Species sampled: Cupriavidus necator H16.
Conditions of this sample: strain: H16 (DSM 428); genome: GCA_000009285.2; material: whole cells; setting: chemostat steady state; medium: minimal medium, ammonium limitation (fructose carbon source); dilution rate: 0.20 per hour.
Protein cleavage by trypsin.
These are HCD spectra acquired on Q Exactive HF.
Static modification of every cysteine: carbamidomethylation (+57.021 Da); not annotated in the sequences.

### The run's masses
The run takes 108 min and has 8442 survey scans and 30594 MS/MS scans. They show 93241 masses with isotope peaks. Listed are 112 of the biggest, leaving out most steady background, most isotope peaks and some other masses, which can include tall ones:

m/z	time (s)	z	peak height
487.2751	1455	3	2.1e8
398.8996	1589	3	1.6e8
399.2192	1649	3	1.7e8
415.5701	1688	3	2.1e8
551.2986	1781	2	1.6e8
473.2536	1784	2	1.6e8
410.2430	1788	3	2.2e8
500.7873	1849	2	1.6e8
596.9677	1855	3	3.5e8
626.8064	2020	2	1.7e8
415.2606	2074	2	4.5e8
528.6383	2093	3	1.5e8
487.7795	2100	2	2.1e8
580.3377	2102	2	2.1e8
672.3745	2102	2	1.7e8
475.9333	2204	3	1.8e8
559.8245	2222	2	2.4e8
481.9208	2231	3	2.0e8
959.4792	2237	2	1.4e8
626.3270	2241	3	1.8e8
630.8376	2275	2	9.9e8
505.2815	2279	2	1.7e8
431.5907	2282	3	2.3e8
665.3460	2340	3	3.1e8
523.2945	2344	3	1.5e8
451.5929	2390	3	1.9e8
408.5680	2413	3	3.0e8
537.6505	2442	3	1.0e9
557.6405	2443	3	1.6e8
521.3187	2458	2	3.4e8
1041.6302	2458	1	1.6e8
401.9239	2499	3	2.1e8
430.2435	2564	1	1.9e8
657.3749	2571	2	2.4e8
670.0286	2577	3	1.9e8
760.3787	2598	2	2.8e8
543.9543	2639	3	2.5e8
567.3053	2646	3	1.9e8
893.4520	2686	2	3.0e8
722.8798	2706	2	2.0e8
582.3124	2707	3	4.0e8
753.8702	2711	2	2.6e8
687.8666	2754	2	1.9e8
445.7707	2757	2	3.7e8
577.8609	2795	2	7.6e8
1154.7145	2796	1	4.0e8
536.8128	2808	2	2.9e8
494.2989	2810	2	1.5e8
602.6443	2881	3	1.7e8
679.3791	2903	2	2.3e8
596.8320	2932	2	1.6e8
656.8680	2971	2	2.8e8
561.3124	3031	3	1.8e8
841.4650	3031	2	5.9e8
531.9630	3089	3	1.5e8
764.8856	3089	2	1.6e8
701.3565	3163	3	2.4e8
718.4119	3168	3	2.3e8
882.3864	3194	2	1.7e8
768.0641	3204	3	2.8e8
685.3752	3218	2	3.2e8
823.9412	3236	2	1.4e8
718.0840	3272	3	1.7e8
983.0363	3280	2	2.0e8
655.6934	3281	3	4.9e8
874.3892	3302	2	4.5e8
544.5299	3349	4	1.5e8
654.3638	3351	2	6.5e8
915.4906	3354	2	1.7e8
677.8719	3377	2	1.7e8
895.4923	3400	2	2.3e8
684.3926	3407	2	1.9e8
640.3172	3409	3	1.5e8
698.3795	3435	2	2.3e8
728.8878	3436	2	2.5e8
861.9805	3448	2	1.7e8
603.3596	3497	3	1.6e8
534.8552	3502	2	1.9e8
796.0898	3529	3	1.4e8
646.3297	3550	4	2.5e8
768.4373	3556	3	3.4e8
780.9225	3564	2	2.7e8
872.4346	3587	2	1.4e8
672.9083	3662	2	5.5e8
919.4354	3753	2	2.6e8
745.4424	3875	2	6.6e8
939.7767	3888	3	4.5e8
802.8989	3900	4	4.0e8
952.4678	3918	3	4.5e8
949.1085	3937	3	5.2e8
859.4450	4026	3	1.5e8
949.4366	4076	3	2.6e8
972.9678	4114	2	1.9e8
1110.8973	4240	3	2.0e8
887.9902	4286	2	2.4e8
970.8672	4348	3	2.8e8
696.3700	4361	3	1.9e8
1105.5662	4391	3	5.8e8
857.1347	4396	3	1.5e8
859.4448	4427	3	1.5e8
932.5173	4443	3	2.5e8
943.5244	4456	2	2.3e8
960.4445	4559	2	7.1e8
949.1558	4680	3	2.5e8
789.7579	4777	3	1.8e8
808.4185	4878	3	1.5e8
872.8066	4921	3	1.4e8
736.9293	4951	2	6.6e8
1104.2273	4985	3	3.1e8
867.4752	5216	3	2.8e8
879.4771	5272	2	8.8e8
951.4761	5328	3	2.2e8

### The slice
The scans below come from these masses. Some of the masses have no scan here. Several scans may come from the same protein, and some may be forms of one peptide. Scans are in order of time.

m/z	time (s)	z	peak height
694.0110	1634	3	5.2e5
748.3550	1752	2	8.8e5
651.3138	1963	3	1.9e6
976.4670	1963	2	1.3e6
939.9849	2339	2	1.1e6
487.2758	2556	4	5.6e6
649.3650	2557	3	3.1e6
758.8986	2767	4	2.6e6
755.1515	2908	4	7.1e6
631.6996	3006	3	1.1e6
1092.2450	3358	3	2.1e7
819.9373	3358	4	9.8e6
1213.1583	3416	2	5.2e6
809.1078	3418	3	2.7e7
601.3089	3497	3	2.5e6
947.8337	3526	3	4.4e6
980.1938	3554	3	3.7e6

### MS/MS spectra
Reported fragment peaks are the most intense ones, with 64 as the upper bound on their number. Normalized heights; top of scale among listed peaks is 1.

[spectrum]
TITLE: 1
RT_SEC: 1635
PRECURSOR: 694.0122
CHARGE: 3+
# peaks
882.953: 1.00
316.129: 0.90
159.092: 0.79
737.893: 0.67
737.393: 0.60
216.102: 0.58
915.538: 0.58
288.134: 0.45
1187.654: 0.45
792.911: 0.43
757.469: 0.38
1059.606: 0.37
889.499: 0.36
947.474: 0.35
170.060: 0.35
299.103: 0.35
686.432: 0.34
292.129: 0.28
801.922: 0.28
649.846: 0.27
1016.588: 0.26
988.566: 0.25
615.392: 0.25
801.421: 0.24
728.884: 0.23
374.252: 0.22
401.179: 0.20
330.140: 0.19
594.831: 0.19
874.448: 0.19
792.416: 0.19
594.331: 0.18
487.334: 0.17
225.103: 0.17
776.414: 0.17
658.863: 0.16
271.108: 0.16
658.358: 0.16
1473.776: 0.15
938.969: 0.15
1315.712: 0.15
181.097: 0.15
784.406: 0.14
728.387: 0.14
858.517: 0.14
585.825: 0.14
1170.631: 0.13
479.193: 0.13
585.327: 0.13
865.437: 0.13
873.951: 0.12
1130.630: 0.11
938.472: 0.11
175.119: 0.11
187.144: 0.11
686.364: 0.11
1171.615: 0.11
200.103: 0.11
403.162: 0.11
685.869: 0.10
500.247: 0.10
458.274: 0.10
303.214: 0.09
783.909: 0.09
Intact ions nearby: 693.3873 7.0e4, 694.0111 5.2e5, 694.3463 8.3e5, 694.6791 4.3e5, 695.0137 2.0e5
Matched peaks: {"W immonium": 159.092, "internal AQ": 200.103, "a2": 288.134, "internal YQ": 292.129, "y2": 303.214, "b2": 316.129, "y3": 374.252, "y9^2": 458.274, "b3": 479.193, "y4": 487.334, "y12-18^2": 585.327, "y12-18^2+i": 585.825, "y12^2": 594.331, "y12^2+i": 594.831, "y5": 615.392, "y13-17^2": 649.846, "y13^2": 658.358, "y13^2+i": 658.863, "y6": 686.432, "y15-18^2": 728.387, "y15-17^2": 728.884, "y15^2": 737.393, "y15^2+i": 737.893, "y7": 757.469, "y16-18^2": 792.416, "y16-17^2": 792.911, "y16^2": 801.421, "y16^2+i": 801.922, "y8": 858.517, "y17-18^2": 873.951, "y17-17^2": 874.448, "y17^2": 882.953, "y9": 915.538, "y18-18^2": 938.472, "y18-17^2": 938.969, "y18^2": 947.474, "y10": 1016.588, "y11": 1130.630, "y12-17": 1170.631, "y12": 1187.654, "y13": 1315.712, "y15": 1473.776}
Likeliest peptide: WEYQSAQGNTGTAAQIARK
Chance of being right: 99%
Source protein: ABC transporter substrate-binding protein (H16_A1399, Q0KBT6)
Likely interfering peptide: NSQAVIDSIADKK, charge 2, m/z 694.87; its peaks: b3 330.140, b4 401.179, b5 500.247, y7 776.414, y8 889.499, y9 988.566, y10 1059.606

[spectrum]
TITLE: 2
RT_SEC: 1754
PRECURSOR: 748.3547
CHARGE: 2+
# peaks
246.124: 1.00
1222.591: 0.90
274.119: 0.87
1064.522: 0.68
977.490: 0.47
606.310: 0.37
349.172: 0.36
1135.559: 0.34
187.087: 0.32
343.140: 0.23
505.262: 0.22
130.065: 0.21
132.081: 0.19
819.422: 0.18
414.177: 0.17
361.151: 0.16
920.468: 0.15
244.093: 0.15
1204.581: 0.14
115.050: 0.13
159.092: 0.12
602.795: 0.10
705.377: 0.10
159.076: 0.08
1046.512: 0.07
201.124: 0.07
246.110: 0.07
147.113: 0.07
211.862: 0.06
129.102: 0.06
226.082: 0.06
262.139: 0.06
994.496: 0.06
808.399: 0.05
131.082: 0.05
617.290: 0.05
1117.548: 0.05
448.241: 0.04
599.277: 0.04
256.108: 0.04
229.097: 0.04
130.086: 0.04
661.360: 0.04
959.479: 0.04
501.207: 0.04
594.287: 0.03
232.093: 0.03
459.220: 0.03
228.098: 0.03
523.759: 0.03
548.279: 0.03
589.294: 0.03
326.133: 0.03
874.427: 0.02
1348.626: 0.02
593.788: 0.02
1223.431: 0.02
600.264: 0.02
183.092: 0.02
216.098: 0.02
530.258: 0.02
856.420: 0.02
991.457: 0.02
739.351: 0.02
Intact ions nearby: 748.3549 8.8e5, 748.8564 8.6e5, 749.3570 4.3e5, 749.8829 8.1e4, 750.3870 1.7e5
Matched peaks: {"y1-18": 129.102, "y1-17": 130.086, "internal SA-28": 131.082, "y1": 147.113, "internal SA": 159.076, "W immonium": 159.092, "internal VT": 201.124, "internal TN": 216.098, "internal SAS-18": 228.098, "internal SAS": 246.110, "a2": 246.124, "b2-18": 256.108, "y2": 262.139, "b2": 274.119, "b3-18": 343.140, "y3": 349.172, "b3": 361.151, "b4-18": 414.177, "y4": 448.241, "b5-18": 501.207, "y5": 505.262, "y11-18^2": 523.759, "y13-18^2": 602.795, "y6": 606.310, "y7": 705.377, "p-18^2": 739.351, "y8": 819.422, "y9": 920.468, "y10-18": 959.479, "y10": 977.490, "b10": 991.457, "y11-18": 1046.512, "y11": 1064.522, "y12-18": 1117.548, "y12": 1135.559, "y13-18": 1204.581, "y13": 1222.591}
Likeliest peptide: SWSASGTNVTGVSDK
Chance of being right: 99%
Source protein: ABC transporter substrate-binding protein (H16_A1399, Q0KBT6)

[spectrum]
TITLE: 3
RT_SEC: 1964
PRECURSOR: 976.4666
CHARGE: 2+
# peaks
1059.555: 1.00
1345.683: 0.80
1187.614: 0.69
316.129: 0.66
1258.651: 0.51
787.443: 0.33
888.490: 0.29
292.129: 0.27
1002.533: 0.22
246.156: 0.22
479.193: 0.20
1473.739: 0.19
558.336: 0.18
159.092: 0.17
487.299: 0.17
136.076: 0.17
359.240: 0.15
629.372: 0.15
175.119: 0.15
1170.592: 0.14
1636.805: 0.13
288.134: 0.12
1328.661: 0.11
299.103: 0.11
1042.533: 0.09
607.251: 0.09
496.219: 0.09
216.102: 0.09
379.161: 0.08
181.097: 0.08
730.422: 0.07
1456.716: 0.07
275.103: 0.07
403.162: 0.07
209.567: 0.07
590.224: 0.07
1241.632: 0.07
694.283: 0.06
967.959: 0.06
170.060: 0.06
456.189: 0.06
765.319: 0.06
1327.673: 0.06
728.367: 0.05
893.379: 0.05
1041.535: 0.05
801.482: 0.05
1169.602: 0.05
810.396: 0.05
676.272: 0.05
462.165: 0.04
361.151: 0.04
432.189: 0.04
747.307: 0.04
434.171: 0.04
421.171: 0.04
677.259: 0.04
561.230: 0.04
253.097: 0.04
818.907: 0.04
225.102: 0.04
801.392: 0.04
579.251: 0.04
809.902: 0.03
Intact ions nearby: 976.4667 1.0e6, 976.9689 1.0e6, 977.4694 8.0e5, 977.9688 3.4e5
Compared with scan 1, the neutral mass is about 128.10 Da lighter. Shared peaks include scan 1's b2 and b3. Shifted by that mass: scan 1's y2 to 175.119 (y1 here), y3 to 246.156 (y2 here), y4 to 359.240 (y3 here), y5 to 487.299 (y4 here), y6 to 558.336 (y5 here).
Matched peaks: {"Y immonium": 136.076, "W immonium": 159.092, "y1": 175.119, "y2": 246.156, "a2": 288.134, "internal YQ": 292.129, "b2": 316.129, "y3": 359.240, "internal YQS-18": 361.151, "internal YQS": 379.161, "internal EYQ-18": 403.162, "internal EYQ": 421.171, "b3": 479.193, "y4": 487.299, "y5": 558.336, "b4-17": 590.224, "b4": 607.251, "y6": 629.372, "b5-18": 676.272, "b5-17": 677.259, "b5": 694.283, "y15-18^2": 728.367, "y7": 730.422, "b6-18": 747.307, "b6": 765.319, "y8": 787.443, "y16-18^2": 809.902, "y16-17^2": 810.396, "y16^2": 818.907, "y9": 888.490, "b7": 893.379, "p-17^2": 967.959, "y10": 1002.533, "y11-18": 1041.535, "y11-17": 1042.533, "y11": 1059.555, "y12-18": 1169.602, "y12-17": 1170.592, "y12": 1187.614, "y13-17": 1241.632, "y13": 1258.651, "y14-18": 1327.673, "y14-17": 1328.661, "y14": 1345.683, "y15-17": 1456.716, "y15": 1473.739, "y16": 1636.805}
Likeliest peptide: WEYQSAQGNTGTAAQIAR
Chance of being right: 99%
Source protein: ABC transporter substrate-binding protein (H16_A1399, Q0KBT6)

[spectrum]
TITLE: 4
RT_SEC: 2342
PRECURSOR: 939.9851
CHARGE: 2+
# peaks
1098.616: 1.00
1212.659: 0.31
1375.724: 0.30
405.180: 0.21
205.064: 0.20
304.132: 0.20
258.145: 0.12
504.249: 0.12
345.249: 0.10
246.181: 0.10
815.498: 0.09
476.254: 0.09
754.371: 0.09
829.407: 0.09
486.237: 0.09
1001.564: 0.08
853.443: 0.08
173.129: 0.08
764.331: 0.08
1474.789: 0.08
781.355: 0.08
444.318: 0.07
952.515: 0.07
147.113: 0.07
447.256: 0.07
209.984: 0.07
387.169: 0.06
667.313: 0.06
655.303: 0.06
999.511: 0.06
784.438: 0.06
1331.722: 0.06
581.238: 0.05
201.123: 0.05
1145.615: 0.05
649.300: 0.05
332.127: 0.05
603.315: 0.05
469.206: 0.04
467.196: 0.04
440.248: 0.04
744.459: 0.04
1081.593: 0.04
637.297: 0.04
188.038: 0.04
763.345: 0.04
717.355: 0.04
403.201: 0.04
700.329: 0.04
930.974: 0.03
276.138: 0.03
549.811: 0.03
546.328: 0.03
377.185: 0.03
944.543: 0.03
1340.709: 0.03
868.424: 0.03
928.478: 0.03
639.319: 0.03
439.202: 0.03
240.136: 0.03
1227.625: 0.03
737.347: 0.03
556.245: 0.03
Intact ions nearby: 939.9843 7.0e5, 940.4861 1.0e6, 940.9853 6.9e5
Matched peaks: {"y1": 147.113, "a2": 173.129, "b2": 201.123, "internal GM(+15.99)": 205.064, "b3-18": 240.136, "y2": 246.181, "b3": 258.145, "internal VGM(+15.99)": 304.132, "y3": 345.249, "a4": 377.185, "b4-18": 387.169, "internal VGM(+15.99)V": 403.201, "b4": 405.180, "b5-64": 440.248, "y4": 444.318, "internal GM(+15.99)VY": 467.196, "internal PGEAN": 469.206, "a5": 476.254, "b5-18": 486.237, "b5": 504.249, "y11^2": 549.811, "b6-64": 603.315, "a6": 639.319, "b6-18": 649.300, "b6": 667.313, "b7-64": 717.355, "y7": 744.459, "b7-18": 763.345, "b7-17": 764.331, "b7": 781.355, "y8": 815.498, "p-18^2": 930.974, "y9": 944.543, "y10": 1001.564, "y11-17": 1081.593, "y11": 1098.616, "y12": 1212.659, "y13": 1375.724, "y14": 1474.789}
Likeliest peptide: TVGM(+15.99)VYNPGEANSVVVVK
Chance of being right: 99%
Source protein: ABC transporter substrate-binding protein (H16_A1399, Q0KBT6)

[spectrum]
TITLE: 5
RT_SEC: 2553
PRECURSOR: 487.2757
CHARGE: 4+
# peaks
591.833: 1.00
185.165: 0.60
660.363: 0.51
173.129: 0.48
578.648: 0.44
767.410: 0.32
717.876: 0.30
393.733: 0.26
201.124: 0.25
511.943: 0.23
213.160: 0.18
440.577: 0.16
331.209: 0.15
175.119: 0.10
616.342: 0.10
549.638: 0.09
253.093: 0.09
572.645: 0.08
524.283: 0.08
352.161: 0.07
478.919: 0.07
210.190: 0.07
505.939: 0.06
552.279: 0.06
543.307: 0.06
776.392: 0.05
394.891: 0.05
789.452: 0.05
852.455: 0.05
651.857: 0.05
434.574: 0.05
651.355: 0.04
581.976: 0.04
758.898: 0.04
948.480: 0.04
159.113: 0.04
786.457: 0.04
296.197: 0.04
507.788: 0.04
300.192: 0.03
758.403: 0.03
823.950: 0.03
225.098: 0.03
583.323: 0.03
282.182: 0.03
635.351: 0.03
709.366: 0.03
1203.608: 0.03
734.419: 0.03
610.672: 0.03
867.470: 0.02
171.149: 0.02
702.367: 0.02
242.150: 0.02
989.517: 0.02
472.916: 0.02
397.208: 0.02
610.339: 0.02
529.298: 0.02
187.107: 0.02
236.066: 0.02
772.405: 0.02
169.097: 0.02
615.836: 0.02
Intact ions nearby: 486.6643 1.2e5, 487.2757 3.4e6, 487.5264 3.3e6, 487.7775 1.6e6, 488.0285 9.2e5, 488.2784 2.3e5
Matched peaks: {"internal PA": 169.097, "internal LS-28": 173.129, "y1": 175.119, "a2": 185.165, "internal LS": 201.124, "b2": 213.160, "internal DH-28": 225.098, "internal DH": 253.093, "b3-18": 282.182, "b3": 300.192, "y3": 331.209, "internal VDH": 352.161, "y7^2": 393.733, "y11^3": 394.891, "internal PALD": 397.208, "y12^3": 440.577, "y13^3": 478.919, "y9^2": 507.788, "y14^3": 511.943, "y10^2": 543.307, "y15^3": 549.638, "y16^3": 578.648, "y11-17^2": 583.323, "y11^2": 591.833, "b12^2": 616.342, "y12-18^2": 651.355, "y12-18^2+i": 651.857, "y12^2": 660.363, "y13-17^2": 709.366, "y13^2": 717.876, "y14-18^2": 758.403, "y14-17^2": 758.898, "y14^2": 767.410, "y7": 786.457, "y15^2": 823.950, "y16^2": 867.470}
Likeliest peptide: VLSIVDHPALDAIRDGVR
Chance of being right: 99%
Source protein: ABC transporter substrate-binding protein (H16_A1399, Q0KBT6)

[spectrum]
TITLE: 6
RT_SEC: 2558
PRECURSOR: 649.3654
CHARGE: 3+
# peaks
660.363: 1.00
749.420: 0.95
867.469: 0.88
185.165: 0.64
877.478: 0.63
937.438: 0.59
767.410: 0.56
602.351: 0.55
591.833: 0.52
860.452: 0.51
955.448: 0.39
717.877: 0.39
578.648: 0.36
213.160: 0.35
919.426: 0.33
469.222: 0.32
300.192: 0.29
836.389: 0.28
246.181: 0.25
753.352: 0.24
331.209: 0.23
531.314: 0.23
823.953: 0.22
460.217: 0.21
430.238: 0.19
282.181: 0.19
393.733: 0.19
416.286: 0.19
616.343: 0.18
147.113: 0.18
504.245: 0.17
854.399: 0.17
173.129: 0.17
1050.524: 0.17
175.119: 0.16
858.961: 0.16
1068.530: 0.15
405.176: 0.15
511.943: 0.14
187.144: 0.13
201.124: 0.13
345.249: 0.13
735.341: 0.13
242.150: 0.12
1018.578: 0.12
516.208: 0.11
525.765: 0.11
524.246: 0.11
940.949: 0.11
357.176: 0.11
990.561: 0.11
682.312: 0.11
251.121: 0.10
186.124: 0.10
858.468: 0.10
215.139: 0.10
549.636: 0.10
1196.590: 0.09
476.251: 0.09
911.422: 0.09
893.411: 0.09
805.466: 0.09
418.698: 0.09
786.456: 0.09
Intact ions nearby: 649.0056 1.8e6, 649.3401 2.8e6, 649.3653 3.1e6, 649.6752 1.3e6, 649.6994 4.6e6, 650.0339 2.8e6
Same neutral mass as scan 5, at another charge and at about the same time. The peaks in common include that scan's y11^2, y12^2, y13^2, y14^2, y15^2, y15^3, y16^2 and y16^3.
Matched peaks: {"internal LS-28": 173.129, "y1": 175.119, "a2": 185.165, "internal LS": 201.124, "b2": 213.160, "b3-18": 282.181, "b3": 300.192, "y3": 331.209, "y7^2": 393.733, "y15^3": 549.636, "y16^3": 578.648, "y11^2": 591.833, "b12^2": 616.343, "y12^2": 660.363, "y13^2": 717.877, "y14^2": 767.410, "y7": 786.456, "y15^2": 823.953, "y16-18^2": 858.468, "y16-17^2": 858.961, "y16^2": 867.469, "b17-18^2": 877.478}
Likeliest peptide: VLSIVDHPALDAIRDGVR
Chance of being right: 99%
Source protein: ABC transporter substrate-binding protein (H16_A1399, Q0KBT6)
Likely interfering peptide: TGDLHGTATTLQFADAVVK, charge 3, m/z 649.01; its peaks: y1 147.113, y2 246.181, y3 345.249, y4 416.286, b5 524.246, y5 531.314, y6 602.351, b7 682.312, y7 749.420, b8 753.352, b9 854.399, b10 955.448, y9 990.561, b11 1068.530, b12 1196.590

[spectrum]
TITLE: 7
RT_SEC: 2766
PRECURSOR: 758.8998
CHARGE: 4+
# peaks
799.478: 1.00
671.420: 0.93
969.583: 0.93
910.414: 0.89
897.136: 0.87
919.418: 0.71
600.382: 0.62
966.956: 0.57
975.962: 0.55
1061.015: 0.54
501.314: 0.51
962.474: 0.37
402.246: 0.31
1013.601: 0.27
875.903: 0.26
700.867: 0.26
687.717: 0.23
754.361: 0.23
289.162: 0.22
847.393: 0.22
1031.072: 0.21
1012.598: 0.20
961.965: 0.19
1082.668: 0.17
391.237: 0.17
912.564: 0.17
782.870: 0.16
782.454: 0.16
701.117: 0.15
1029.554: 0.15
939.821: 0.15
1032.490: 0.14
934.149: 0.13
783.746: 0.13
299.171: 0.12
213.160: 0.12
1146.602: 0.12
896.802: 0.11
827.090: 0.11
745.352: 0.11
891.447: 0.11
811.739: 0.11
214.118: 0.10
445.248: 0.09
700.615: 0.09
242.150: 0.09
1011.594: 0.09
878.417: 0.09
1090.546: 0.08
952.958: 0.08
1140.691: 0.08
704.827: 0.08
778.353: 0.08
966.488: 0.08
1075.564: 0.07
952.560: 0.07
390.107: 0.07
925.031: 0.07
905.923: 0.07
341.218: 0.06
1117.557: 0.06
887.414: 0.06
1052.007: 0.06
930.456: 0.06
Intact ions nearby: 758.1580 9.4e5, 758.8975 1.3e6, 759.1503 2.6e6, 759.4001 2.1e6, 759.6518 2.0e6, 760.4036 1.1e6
Matched peaks: {"internal VL": 213.160, "internal IQ": 242.150, "y2": 289.162, "internal GIQ": 299.171, "y3": 402.246, "y4": 501.314, "y5": 600.382, "y6": 671.420, "b13^2": 704.827, "b14-18^2": 745.352, "b14^2": 754.361, "y7-17": 782.454, "b15^2": 782.870, "y7": 799.478, "b24^3": 811.739, "b16^2": 847.393, "b17^2": 875.903, "b18-18^2": 910.414, "y8": 912.564, "b18^2": 919.418, "y9-17": 952.560, "b19-18^2": 966.956, "y9": 969.583, "b19^2": 975.962, "b21-18^2": 1052.007, "b21^2": 1061.015, "y10": 1082.668, "b10": 1090.546, "b22^2": 1117.557}
Likeliest peptide: VSIGHQAM(+15.99)LHGCTVGEGSLIGIQAVVLNR
Chance of being right: 99%
Source protein: Carbonic anhydrase / acetyltransferase (H16_A1192, Q0KCD8)

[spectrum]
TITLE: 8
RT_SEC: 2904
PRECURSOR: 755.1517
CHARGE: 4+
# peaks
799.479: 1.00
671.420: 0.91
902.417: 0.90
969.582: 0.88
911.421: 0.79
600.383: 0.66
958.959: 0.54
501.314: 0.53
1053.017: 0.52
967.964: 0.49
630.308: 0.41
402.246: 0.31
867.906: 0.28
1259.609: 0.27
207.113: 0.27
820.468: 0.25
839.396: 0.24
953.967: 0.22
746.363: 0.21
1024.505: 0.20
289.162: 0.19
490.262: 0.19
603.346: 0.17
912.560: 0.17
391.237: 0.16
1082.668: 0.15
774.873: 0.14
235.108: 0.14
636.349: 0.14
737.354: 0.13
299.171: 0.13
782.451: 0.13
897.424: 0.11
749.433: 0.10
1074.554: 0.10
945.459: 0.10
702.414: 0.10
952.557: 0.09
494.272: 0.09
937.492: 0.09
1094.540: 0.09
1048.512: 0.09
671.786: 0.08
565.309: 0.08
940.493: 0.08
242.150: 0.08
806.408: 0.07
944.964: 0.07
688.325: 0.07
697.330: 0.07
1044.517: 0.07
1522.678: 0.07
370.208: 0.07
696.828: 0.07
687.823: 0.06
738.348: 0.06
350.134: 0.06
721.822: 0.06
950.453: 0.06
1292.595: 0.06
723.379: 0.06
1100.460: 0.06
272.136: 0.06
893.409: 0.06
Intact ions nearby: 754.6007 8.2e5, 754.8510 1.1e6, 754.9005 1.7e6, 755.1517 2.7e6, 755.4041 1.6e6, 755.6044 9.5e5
Matched peaks: {"internal IQ": 242.150, "y2-17": 272.136, "y2": 289.162, "internal GIQ": 299.171, "internal GIQA": 370.208, "y3": 402.246, "b5": 494.272, "y4": 501.314, "y5": 600.383, "y6": 671.420, "b13-18^2": 687.823, "b13-18^2+i": 688.325, "b13^2": 696.828, "b13^2+i": 697.330, "b14-18^2": 737.354, "b14^2": 746.363, "b15^2": 774.873, "y7-17": 782.451, "y7": 799.479, "b24^3": 806.408, "b16^2": 839.396, "b17^2": 867.906, "b18-18^2": 902.417, "b18^2": 911.421, "y8": 912.560, "b9": 937.492, "y9-17": 952.557, "b19-18^2": 958.959, "b19^2": 967.964, "y9": 969.582, "b20^2": 1024.505, "b21^2": 1053.017, "b10": 1074.554, "y10": 1082.668}
Likeliest peptide: VSIGHQAMLHGCTVGEGSLIGIQAVVLNR picked at isotope +1
Chance of being right: 99%
Source protein: Carbonic anhydrase / acetyltransferase (H16_A1192, Q0KCD8)

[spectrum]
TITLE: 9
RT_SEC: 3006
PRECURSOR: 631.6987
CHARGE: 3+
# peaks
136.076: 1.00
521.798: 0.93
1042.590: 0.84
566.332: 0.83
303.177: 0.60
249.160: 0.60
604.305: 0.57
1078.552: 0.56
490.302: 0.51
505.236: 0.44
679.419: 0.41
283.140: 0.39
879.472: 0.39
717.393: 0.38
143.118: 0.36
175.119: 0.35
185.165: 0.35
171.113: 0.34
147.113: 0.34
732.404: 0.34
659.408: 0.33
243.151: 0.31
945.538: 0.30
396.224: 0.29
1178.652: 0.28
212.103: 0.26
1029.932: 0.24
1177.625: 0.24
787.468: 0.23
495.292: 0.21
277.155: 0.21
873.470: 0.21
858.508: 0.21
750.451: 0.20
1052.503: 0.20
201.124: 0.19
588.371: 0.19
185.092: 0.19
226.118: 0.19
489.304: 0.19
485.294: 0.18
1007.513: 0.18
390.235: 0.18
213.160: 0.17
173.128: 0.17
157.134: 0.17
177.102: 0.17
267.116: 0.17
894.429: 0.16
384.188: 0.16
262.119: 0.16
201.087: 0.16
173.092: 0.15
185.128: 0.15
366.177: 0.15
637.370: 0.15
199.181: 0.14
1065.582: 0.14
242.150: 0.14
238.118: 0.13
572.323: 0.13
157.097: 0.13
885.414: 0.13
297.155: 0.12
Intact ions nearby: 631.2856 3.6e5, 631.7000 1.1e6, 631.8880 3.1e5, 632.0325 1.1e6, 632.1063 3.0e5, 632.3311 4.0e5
Matched peaks: {"y1": 147.113, "b2": 212.103, "internal VAA": 242.150, "b3": 283.140, "internal PSAQ": 384.188, "y4": 390.235, "b4": 396.224, "y5": 489.304, "b5": 495.292, "y11^2": 521.798, "b6": 566.332, "y12^2": 572.323, "y6": 588.371, "y7": 659.408, "b7": 679.419, "b8": 750.451, "y8": 787.468, "y9": 858.508, "y10": 945.538, "y11": 1042.590}
Likeliest peptide: PNAIVAIATPSAQAVVAATK
Chance of being right: 99%
Source protein: ABC transporter substrate-binding protein (H16_A1399, Q0KBT6)

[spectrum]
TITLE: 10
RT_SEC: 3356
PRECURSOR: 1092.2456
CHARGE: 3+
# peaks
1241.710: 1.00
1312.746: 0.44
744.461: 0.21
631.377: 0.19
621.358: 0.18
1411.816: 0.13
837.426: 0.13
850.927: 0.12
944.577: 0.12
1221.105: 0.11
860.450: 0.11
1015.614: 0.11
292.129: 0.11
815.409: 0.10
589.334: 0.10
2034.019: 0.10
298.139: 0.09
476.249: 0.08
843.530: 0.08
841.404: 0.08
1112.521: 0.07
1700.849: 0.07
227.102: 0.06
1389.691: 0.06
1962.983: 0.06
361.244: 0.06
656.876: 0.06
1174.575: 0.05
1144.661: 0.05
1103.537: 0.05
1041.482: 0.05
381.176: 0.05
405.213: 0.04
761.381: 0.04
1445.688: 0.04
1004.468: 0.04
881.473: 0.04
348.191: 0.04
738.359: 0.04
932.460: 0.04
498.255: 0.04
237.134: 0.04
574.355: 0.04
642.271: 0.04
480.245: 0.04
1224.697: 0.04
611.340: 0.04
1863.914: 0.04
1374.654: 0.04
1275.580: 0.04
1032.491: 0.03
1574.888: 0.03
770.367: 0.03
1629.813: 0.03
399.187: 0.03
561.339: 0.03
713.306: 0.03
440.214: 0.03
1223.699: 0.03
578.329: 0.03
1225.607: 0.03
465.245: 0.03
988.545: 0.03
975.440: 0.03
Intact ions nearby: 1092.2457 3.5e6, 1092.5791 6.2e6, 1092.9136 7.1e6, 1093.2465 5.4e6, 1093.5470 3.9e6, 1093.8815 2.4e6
Matched peaks: {"internal PE": 227.102, "internal YQ": 292.129, "internal APE": 298.139, "b3": 348.191, "y3": 361.244, "internal PEAT": 399.187, "internal LYQ": 405.213, "internal PNID": 440.214, "b4": 476.249, "internal PEATV": 498.255, "a5": 561.339, "y5": 574.355, "b5": 589.334, "internal PEATVI": 611.340, "y12^2": 621.358, "y6": 631.377, "internal PNIDSD": 642.271, "y7": 744.461, "b7": 761.381, "b15^2": 815.409, "y8": 843.530, "b16^2": 850.927, "b8": 860.450, "b17^2": 932.460, "y9": 944.577, "b9": 988.545, "y10": 1015.614, "y11": 1144.661, "y12-18": 1223.699, "y12-18+i": 1224.697, "y12": 1241.710, "y14": 1411.816, "y15": 1574.888, "b15": 1629.813, "b16": 1700.849, "b17": 1863.914, "b18": 1962.983, "b19": 2034.019}
Likeliest peptide: ALYQLGDVKPNIDSDAYVAPEATVIGNVTLK
Chance of being right: 99%
Source protein: Carbonic anhydrase / acetyltransferase (H16_A1192, Q0KCD8)

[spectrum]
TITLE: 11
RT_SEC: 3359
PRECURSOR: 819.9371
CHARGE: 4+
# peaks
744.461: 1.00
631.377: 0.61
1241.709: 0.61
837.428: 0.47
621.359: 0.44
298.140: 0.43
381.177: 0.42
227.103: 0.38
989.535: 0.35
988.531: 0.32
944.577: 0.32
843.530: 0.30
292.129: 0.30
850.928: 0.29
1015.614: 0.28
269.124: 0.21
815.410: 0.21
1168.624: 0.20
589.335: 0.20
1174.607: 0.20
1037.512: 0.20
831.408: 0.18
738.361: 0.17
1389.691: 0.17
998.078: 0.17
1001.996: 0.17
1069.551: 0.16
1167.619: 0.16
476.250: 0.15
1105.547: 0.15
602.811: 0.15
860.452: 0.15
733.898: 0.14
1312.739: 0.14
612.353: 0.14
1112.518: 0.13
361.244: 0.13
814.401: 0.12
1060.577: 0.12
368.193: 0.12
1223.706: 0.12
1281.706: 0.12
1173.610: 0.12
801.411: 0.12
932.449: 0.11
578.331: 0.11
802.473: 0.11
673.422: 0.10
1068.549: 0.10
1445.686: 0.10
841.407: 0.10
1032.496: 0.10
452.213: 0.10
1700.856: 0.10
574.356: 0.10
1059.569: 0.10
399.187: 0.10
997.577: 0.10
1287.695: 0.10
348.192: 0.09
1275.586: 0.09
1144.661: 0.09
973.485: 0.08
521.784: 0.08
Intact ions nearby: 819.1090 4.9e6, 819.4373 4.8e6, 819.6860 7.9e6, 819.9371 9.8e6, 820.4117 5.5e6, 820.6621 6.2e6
Matched peaks: {"internal PE": 227.103, "internal YQ": 292.129, "internal APE": 298.140, "b3": 348.192, "y3": 361.244, "internal PEAT": 399.187, "b4": 476.250, "y5": 574.356, "b5": 589.335, "y12-18^2": 612.353, "y12^2": 621.359, "y6": 631.377, "y7": 744.461, "b15^2": 815.410, "y8": 843.530, "b16^2": 850.928, "b8": 860.452, "y9": 944.577, "b18-17^2": 973.485, "y10": 1015.614, "y11": 1144.661, "y12-18": 1223.706, "y12": 1241.709, "b16": 1700.856}
Likeliest peptide: ALYQLGDVKPNIDSDAYVAPEATVIGNVTLK picked at isotope +2
Chance of being right: 99%
Source protein: Carbonic anhydrase / acetyltransferase (H16_A1192, Q0KCD8)

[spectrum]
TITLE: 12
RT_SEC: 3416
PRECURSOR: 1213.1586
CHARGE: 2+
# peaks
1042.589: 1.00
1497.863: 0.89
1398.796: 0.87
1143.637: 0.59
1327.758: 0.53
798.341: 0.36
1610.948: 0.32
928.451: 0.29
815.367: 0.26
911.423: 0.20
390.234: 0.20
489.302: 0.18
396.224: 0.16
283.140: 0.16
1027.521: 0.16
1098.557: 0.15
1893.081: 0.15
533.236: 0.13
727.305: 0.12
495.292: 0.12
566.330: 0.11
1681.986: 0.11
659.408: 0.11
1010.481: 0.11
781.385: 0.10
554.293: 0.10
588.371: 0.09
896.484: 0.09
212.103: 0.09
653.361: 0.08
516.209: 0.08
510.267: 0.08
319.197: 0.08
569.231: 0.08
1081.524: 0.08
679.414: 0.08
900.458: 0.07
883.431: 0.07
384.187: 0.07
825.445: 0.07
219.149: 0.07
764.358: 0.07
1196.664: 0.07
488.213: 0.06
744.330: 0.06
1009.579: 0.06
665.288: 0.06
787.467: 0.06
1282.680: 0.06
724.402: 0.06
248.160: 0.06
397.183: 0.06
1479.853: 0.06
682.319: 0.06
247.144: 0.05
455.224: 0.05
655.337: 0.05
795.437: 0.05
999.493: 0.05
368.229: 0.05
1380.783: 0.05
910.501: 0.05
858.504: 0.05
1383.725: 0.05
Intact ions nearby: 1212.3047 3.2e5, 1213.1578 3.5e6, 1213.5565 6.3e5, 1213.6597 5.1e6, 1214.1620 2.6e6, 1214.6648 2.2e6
Compared with scan 9, this peptide measures about 532.23 Da heavier. Recurring here: scan 9's y4, y5, y6, y7, y8, y9 and y11. Moved by the same mass: scan 9's b2 to 744.330 (b7 here), b3 to 815.367 (b8 here), b4 to 928.451 (b9 here), b5 to 1027.521 (b10 here), b6 to 1098.557 (b11 here).
Matched peaks: {"internal NP": 212.103, "a2": 219.149, "b2": 247.144, "y2": 248.160, "internal PNA": 283.140, "y3": 319.197, "internal PSAQ": 384.187, "y4": 390.234, "internal PNAI": 396.224, "internal NPNA": 397.183, "internal PSAQA": 455.224, "y5": 489.302, "internal PNAIV": 495.292, "b5-17": 516.209, "b5": 533.236, "internal PSAQAV": 554.293, "internal PNAIVA": 566.330, "y6": 588.371, "y7": 659.408, "b7-17": 727.305, "b7": 744.330, "y8": 787.467, "b8-17": 798.341, "b8": 815.367, "y9": 858.504, "a9": 900.458, "b9-17": 911.423, "b9": 928.451, "b10": 1027.521, "y11": 1042.589, "b11-17": 1081.524, "b11": 1098.557, "y12": 1143.637, "y13-18": 1196.664, "b13": 1282.680, "y14": 1327.758, "y15-18": 1380.783, "b14": 1383.725, "y15": 1398.796, "y16-18": 1479.853, "y16": 1497.863, "y17": 1610.948, "y18": 1681.986, "y20": 1893.081}
Likeliest peptide: FVGDNPNAIVAIATPSAQAVVAATK
Chance of being right: 99%
Source protein: ABC transporter substrate-binding protein (H16_A1399, Q0KBT6)

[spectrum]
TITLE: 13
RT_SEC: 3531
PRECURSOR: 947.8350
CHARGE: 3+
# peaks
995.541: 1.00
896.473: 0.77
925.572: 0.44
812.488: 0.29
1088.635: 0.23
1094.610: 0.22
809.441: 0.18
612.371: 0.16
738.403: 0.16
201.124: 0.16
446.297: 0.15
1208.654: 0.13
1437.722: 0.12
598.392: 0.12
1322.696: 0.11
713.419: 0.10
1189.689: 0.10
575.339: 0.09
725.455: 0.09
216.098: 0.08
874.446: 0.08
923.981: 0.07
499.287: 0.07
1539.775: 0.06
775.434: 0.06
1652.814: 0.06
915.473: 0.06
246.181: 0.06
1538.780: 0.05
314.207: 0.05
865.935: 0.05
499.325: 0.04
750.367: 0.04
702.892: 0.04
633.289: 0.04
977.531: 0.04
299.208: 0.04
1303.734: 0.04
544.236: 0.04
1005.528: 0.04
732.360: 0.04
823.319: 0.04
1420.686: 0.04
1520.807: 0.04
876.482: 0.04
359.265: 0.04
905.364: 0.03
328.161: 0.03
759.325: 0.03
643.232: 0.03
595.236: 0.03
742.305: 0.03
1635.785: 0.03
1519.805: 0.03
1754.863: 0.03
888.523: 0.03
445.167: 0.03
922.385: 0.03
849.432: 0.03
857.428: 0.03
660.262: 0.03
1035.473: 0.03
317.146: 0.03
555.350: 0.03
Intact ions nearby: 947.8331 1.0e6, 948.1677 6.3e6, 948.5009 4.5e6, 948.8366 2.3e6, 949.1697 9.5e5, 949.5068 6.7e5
Matched peaks: {"b2": 201.124, "internal TN": 216.098, "y2": 246.181, "internal IGK": 299.208, "b3": 314.207, "internal TNT": 317.146, "internal NNV": 328.161, "y3": 359.265, "internal NTDN": 445.167, "y4": 446.297, "b5": 499.325, "y5": 575.339, "b6": 598.392, "b13^2": 702.892, "b7": 713.419, "y6": 738.403, "y7": 809.441, "b8": 812.488, "b16-17^2": 865.935, "b16^2": 874.446, "y8": 896.473, "b17-17^2": 915.473, "b17^2": 923.981, "b9": 925.572, "y9-18": 977.531, "y9": 995.541, "b10": 1088.635, "y10": 1094.610, "b11": 1189.689, "y11": 1208.654, "b12": 1303.734, "y12": 1322.696, "y13-17": 1420.686, "y13": 1437.722, "b14": 1519.805, "b14+i": 1520.807, "y14": 1538.780, "y14+i": 1539.775, "y15-17": 1635.785, "y15": 1652.814}
Likeliest peptide: SLIGKVDVIYTNTDNNVVSAYESLVK
Chance of being right: 99%
Source protein: ABC transporter substrate-binding protein (H16_A1399, Q0KBT6)

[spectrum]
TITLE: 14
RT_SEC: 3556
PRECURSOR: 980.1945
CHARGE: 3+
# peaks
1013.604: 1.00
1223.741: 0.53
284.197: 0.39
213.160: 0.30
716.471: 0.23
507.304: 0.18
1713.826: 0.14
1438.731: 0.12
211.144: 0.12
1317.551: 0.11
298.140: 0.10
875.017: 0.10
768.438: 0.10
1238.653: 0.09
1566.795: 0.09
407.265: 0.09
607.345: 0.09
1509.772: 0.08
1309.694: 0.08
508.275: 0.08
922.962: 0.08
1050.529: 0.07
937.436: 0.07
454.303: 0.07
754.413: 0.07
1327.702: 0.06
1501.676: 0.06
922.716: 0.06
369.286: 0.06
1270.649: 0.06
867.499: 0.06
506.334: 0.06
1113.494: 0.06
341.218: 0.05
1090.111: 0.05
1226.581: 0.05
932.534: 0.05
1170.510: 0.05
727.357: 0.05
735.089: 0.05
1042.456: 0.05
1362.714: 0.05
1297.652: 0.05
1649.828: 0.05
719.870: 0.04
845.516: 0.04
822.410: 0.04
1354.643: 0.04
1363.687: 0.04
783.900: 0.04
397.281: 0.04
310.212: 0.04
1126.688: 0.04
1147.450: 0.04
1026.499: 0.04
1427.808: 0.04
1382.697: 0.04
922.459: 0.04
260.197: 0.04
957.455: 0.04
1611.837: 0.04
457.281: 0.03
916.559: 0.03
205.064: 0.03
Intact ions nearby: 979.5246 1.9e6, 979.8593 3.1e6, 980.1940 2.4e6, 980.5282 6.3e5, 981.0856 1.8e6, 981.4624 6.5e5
Matched peaks: {"internal GM(+15.99)": 205.064, "internal PL": 211.144, "b2": 213.160, "y2": 260.197, "b3": 284.197, "internal PAE": 298.140, "y5^2": 310.212, "internal VAIG": 341.218, "a4": 369.286, "b4": 397.281, "y3": 407.265, "b5": 454.303, "internal PIVF": 457.281, "y4": 506.334, "y9^2": 507.304, "internal PLPAE": 508.275, "internal PAEPIV": 607.345, "y6": 716.471, "b14^2": 719.870, "b16^2": 783.900, "y7": 845.516, "y8": 916.559, "y9": 1013.604, "y10": 1126.688, "y11": 1223.741, "b12": 1238.653, "y24^2": 1270.649, "b13": 1309.694, "y26^2": 1362.714, "y13": 1427.808, "b14": 1438.731, "b15": 1509.772, "b16": 1566.795, "b17-64": 1649.828, "b17": 1713.826}
Likeliest peptide: IVAIGLNYADHAAEAGM(+15.99)PLPAEPIVFLK picked at isotope +2
Chance of being right: 99%
Source protein: 2-Keto-4-pentenoate hydratase/2-oxohepta-3-ene-1,7-dioic acid hydratase (H16_A0072, Q0KFJ7)

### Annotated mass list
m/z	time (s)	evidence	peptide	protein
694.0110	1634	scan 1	WEYQSAQGNTGTAAQIARK	ABC transporter substrate-binding protein (Q0KBT6)
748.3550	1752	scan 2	SWSASGTNVTGVSDK	ABC transporter substrate-binding protein (Q0KBT6)
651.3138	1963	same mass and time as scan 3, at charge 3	WEYQSAQGNTGTAAQIAR	ABC transporter substrate-binding protein (Q0KBT6)
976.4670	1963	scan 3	WEYQSAQGNTGTAAQIAR	ABC transporter substrate-binding protein (Q0KBT6)
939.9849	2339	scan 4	TVGM(+15.99)VYNPGEANSVVVVK	ABC transporter substrate-binding protein (Q0KBT6)
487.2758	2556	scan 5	VLSIVDHPALDAIRDGVR	ABC transporter substrate-binding protein (Q0KBT6)
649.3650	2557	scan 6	VLSIVDHPALDAIRDGVR	ABC transporter substrate-binding protein (Q0KBT6)
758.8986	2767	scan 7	VSIGHQAM(+15.99)LHGCTVGEGSLIGIQAVVLNR	Carbonic anhydrase / acetyltransferase (Q0KCD8)
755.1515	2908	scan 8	VSIGHQAMLHGCTVGEGSLIGIQAVVLNR picked at isotope +1	Carbonic anhydrase / acetyltransferase (Q0KCD8)
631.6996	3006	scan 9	PNAIVAIATPSAQAVVAATK	ABC transporter substrate-binding protein (Q0KBT6)
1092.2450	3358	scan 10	ALYQLGDVKPNIDSDAYVAPEATVIGNVTLK	Carbonic anhydrase / acetyltransferase (Q0KCD8)
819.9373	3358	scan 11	ALYQLGDVKPNIDSDAYVAPEATVIGNVTLK picked at isotope +2	Carbonic anhydrase / acetyltransferase (Q0KCD8)
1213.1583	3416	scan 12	FVGDNPNAIVAIATPSAQAVVAATK	ABC transporter substrate-binding protein (Q0KBT6)
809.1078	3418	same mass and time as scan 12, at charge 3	FVGDNPNAIVAIATPSAQAVVAATK	ABC transporter substrate-binding protein (Q0KBT6)
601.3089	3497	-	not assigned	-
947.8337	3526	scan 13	SLIGKVDVIYTNTDNNVVSAYESLVK	ABC transporter substrate-binding protein (Q0KBT6)
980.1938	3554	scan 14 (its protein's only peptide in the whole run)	IVAIGLNYADHAAEAGM(+15.99)PLPAEPIVFLK picked at isotope +2	2-Keto-4-pentenoate hydratase/2-oxohepta-3-ene-1,7-dioic acid hydratase (Q0KFJ7) (rests on one peptide)

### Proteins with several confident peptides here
- Scans 1, 2, 3, 4, 5, 6, 9, 12 and 13: 8 peptides of ABC transporter substrate-binding protein (H16_A1399, Q0KBT6). These scans cover residues 35-52, 68-111, 131-145, 164-181 and 211-236 of its 325 residues.
- Scans 7, 8, 10 and 11: 2 peptides of Carbonic anhydrase / acetyltransferase (H16_A1192, Q0KCD8). These scans cover residues 2-32 and 78-106 of its 174 residues.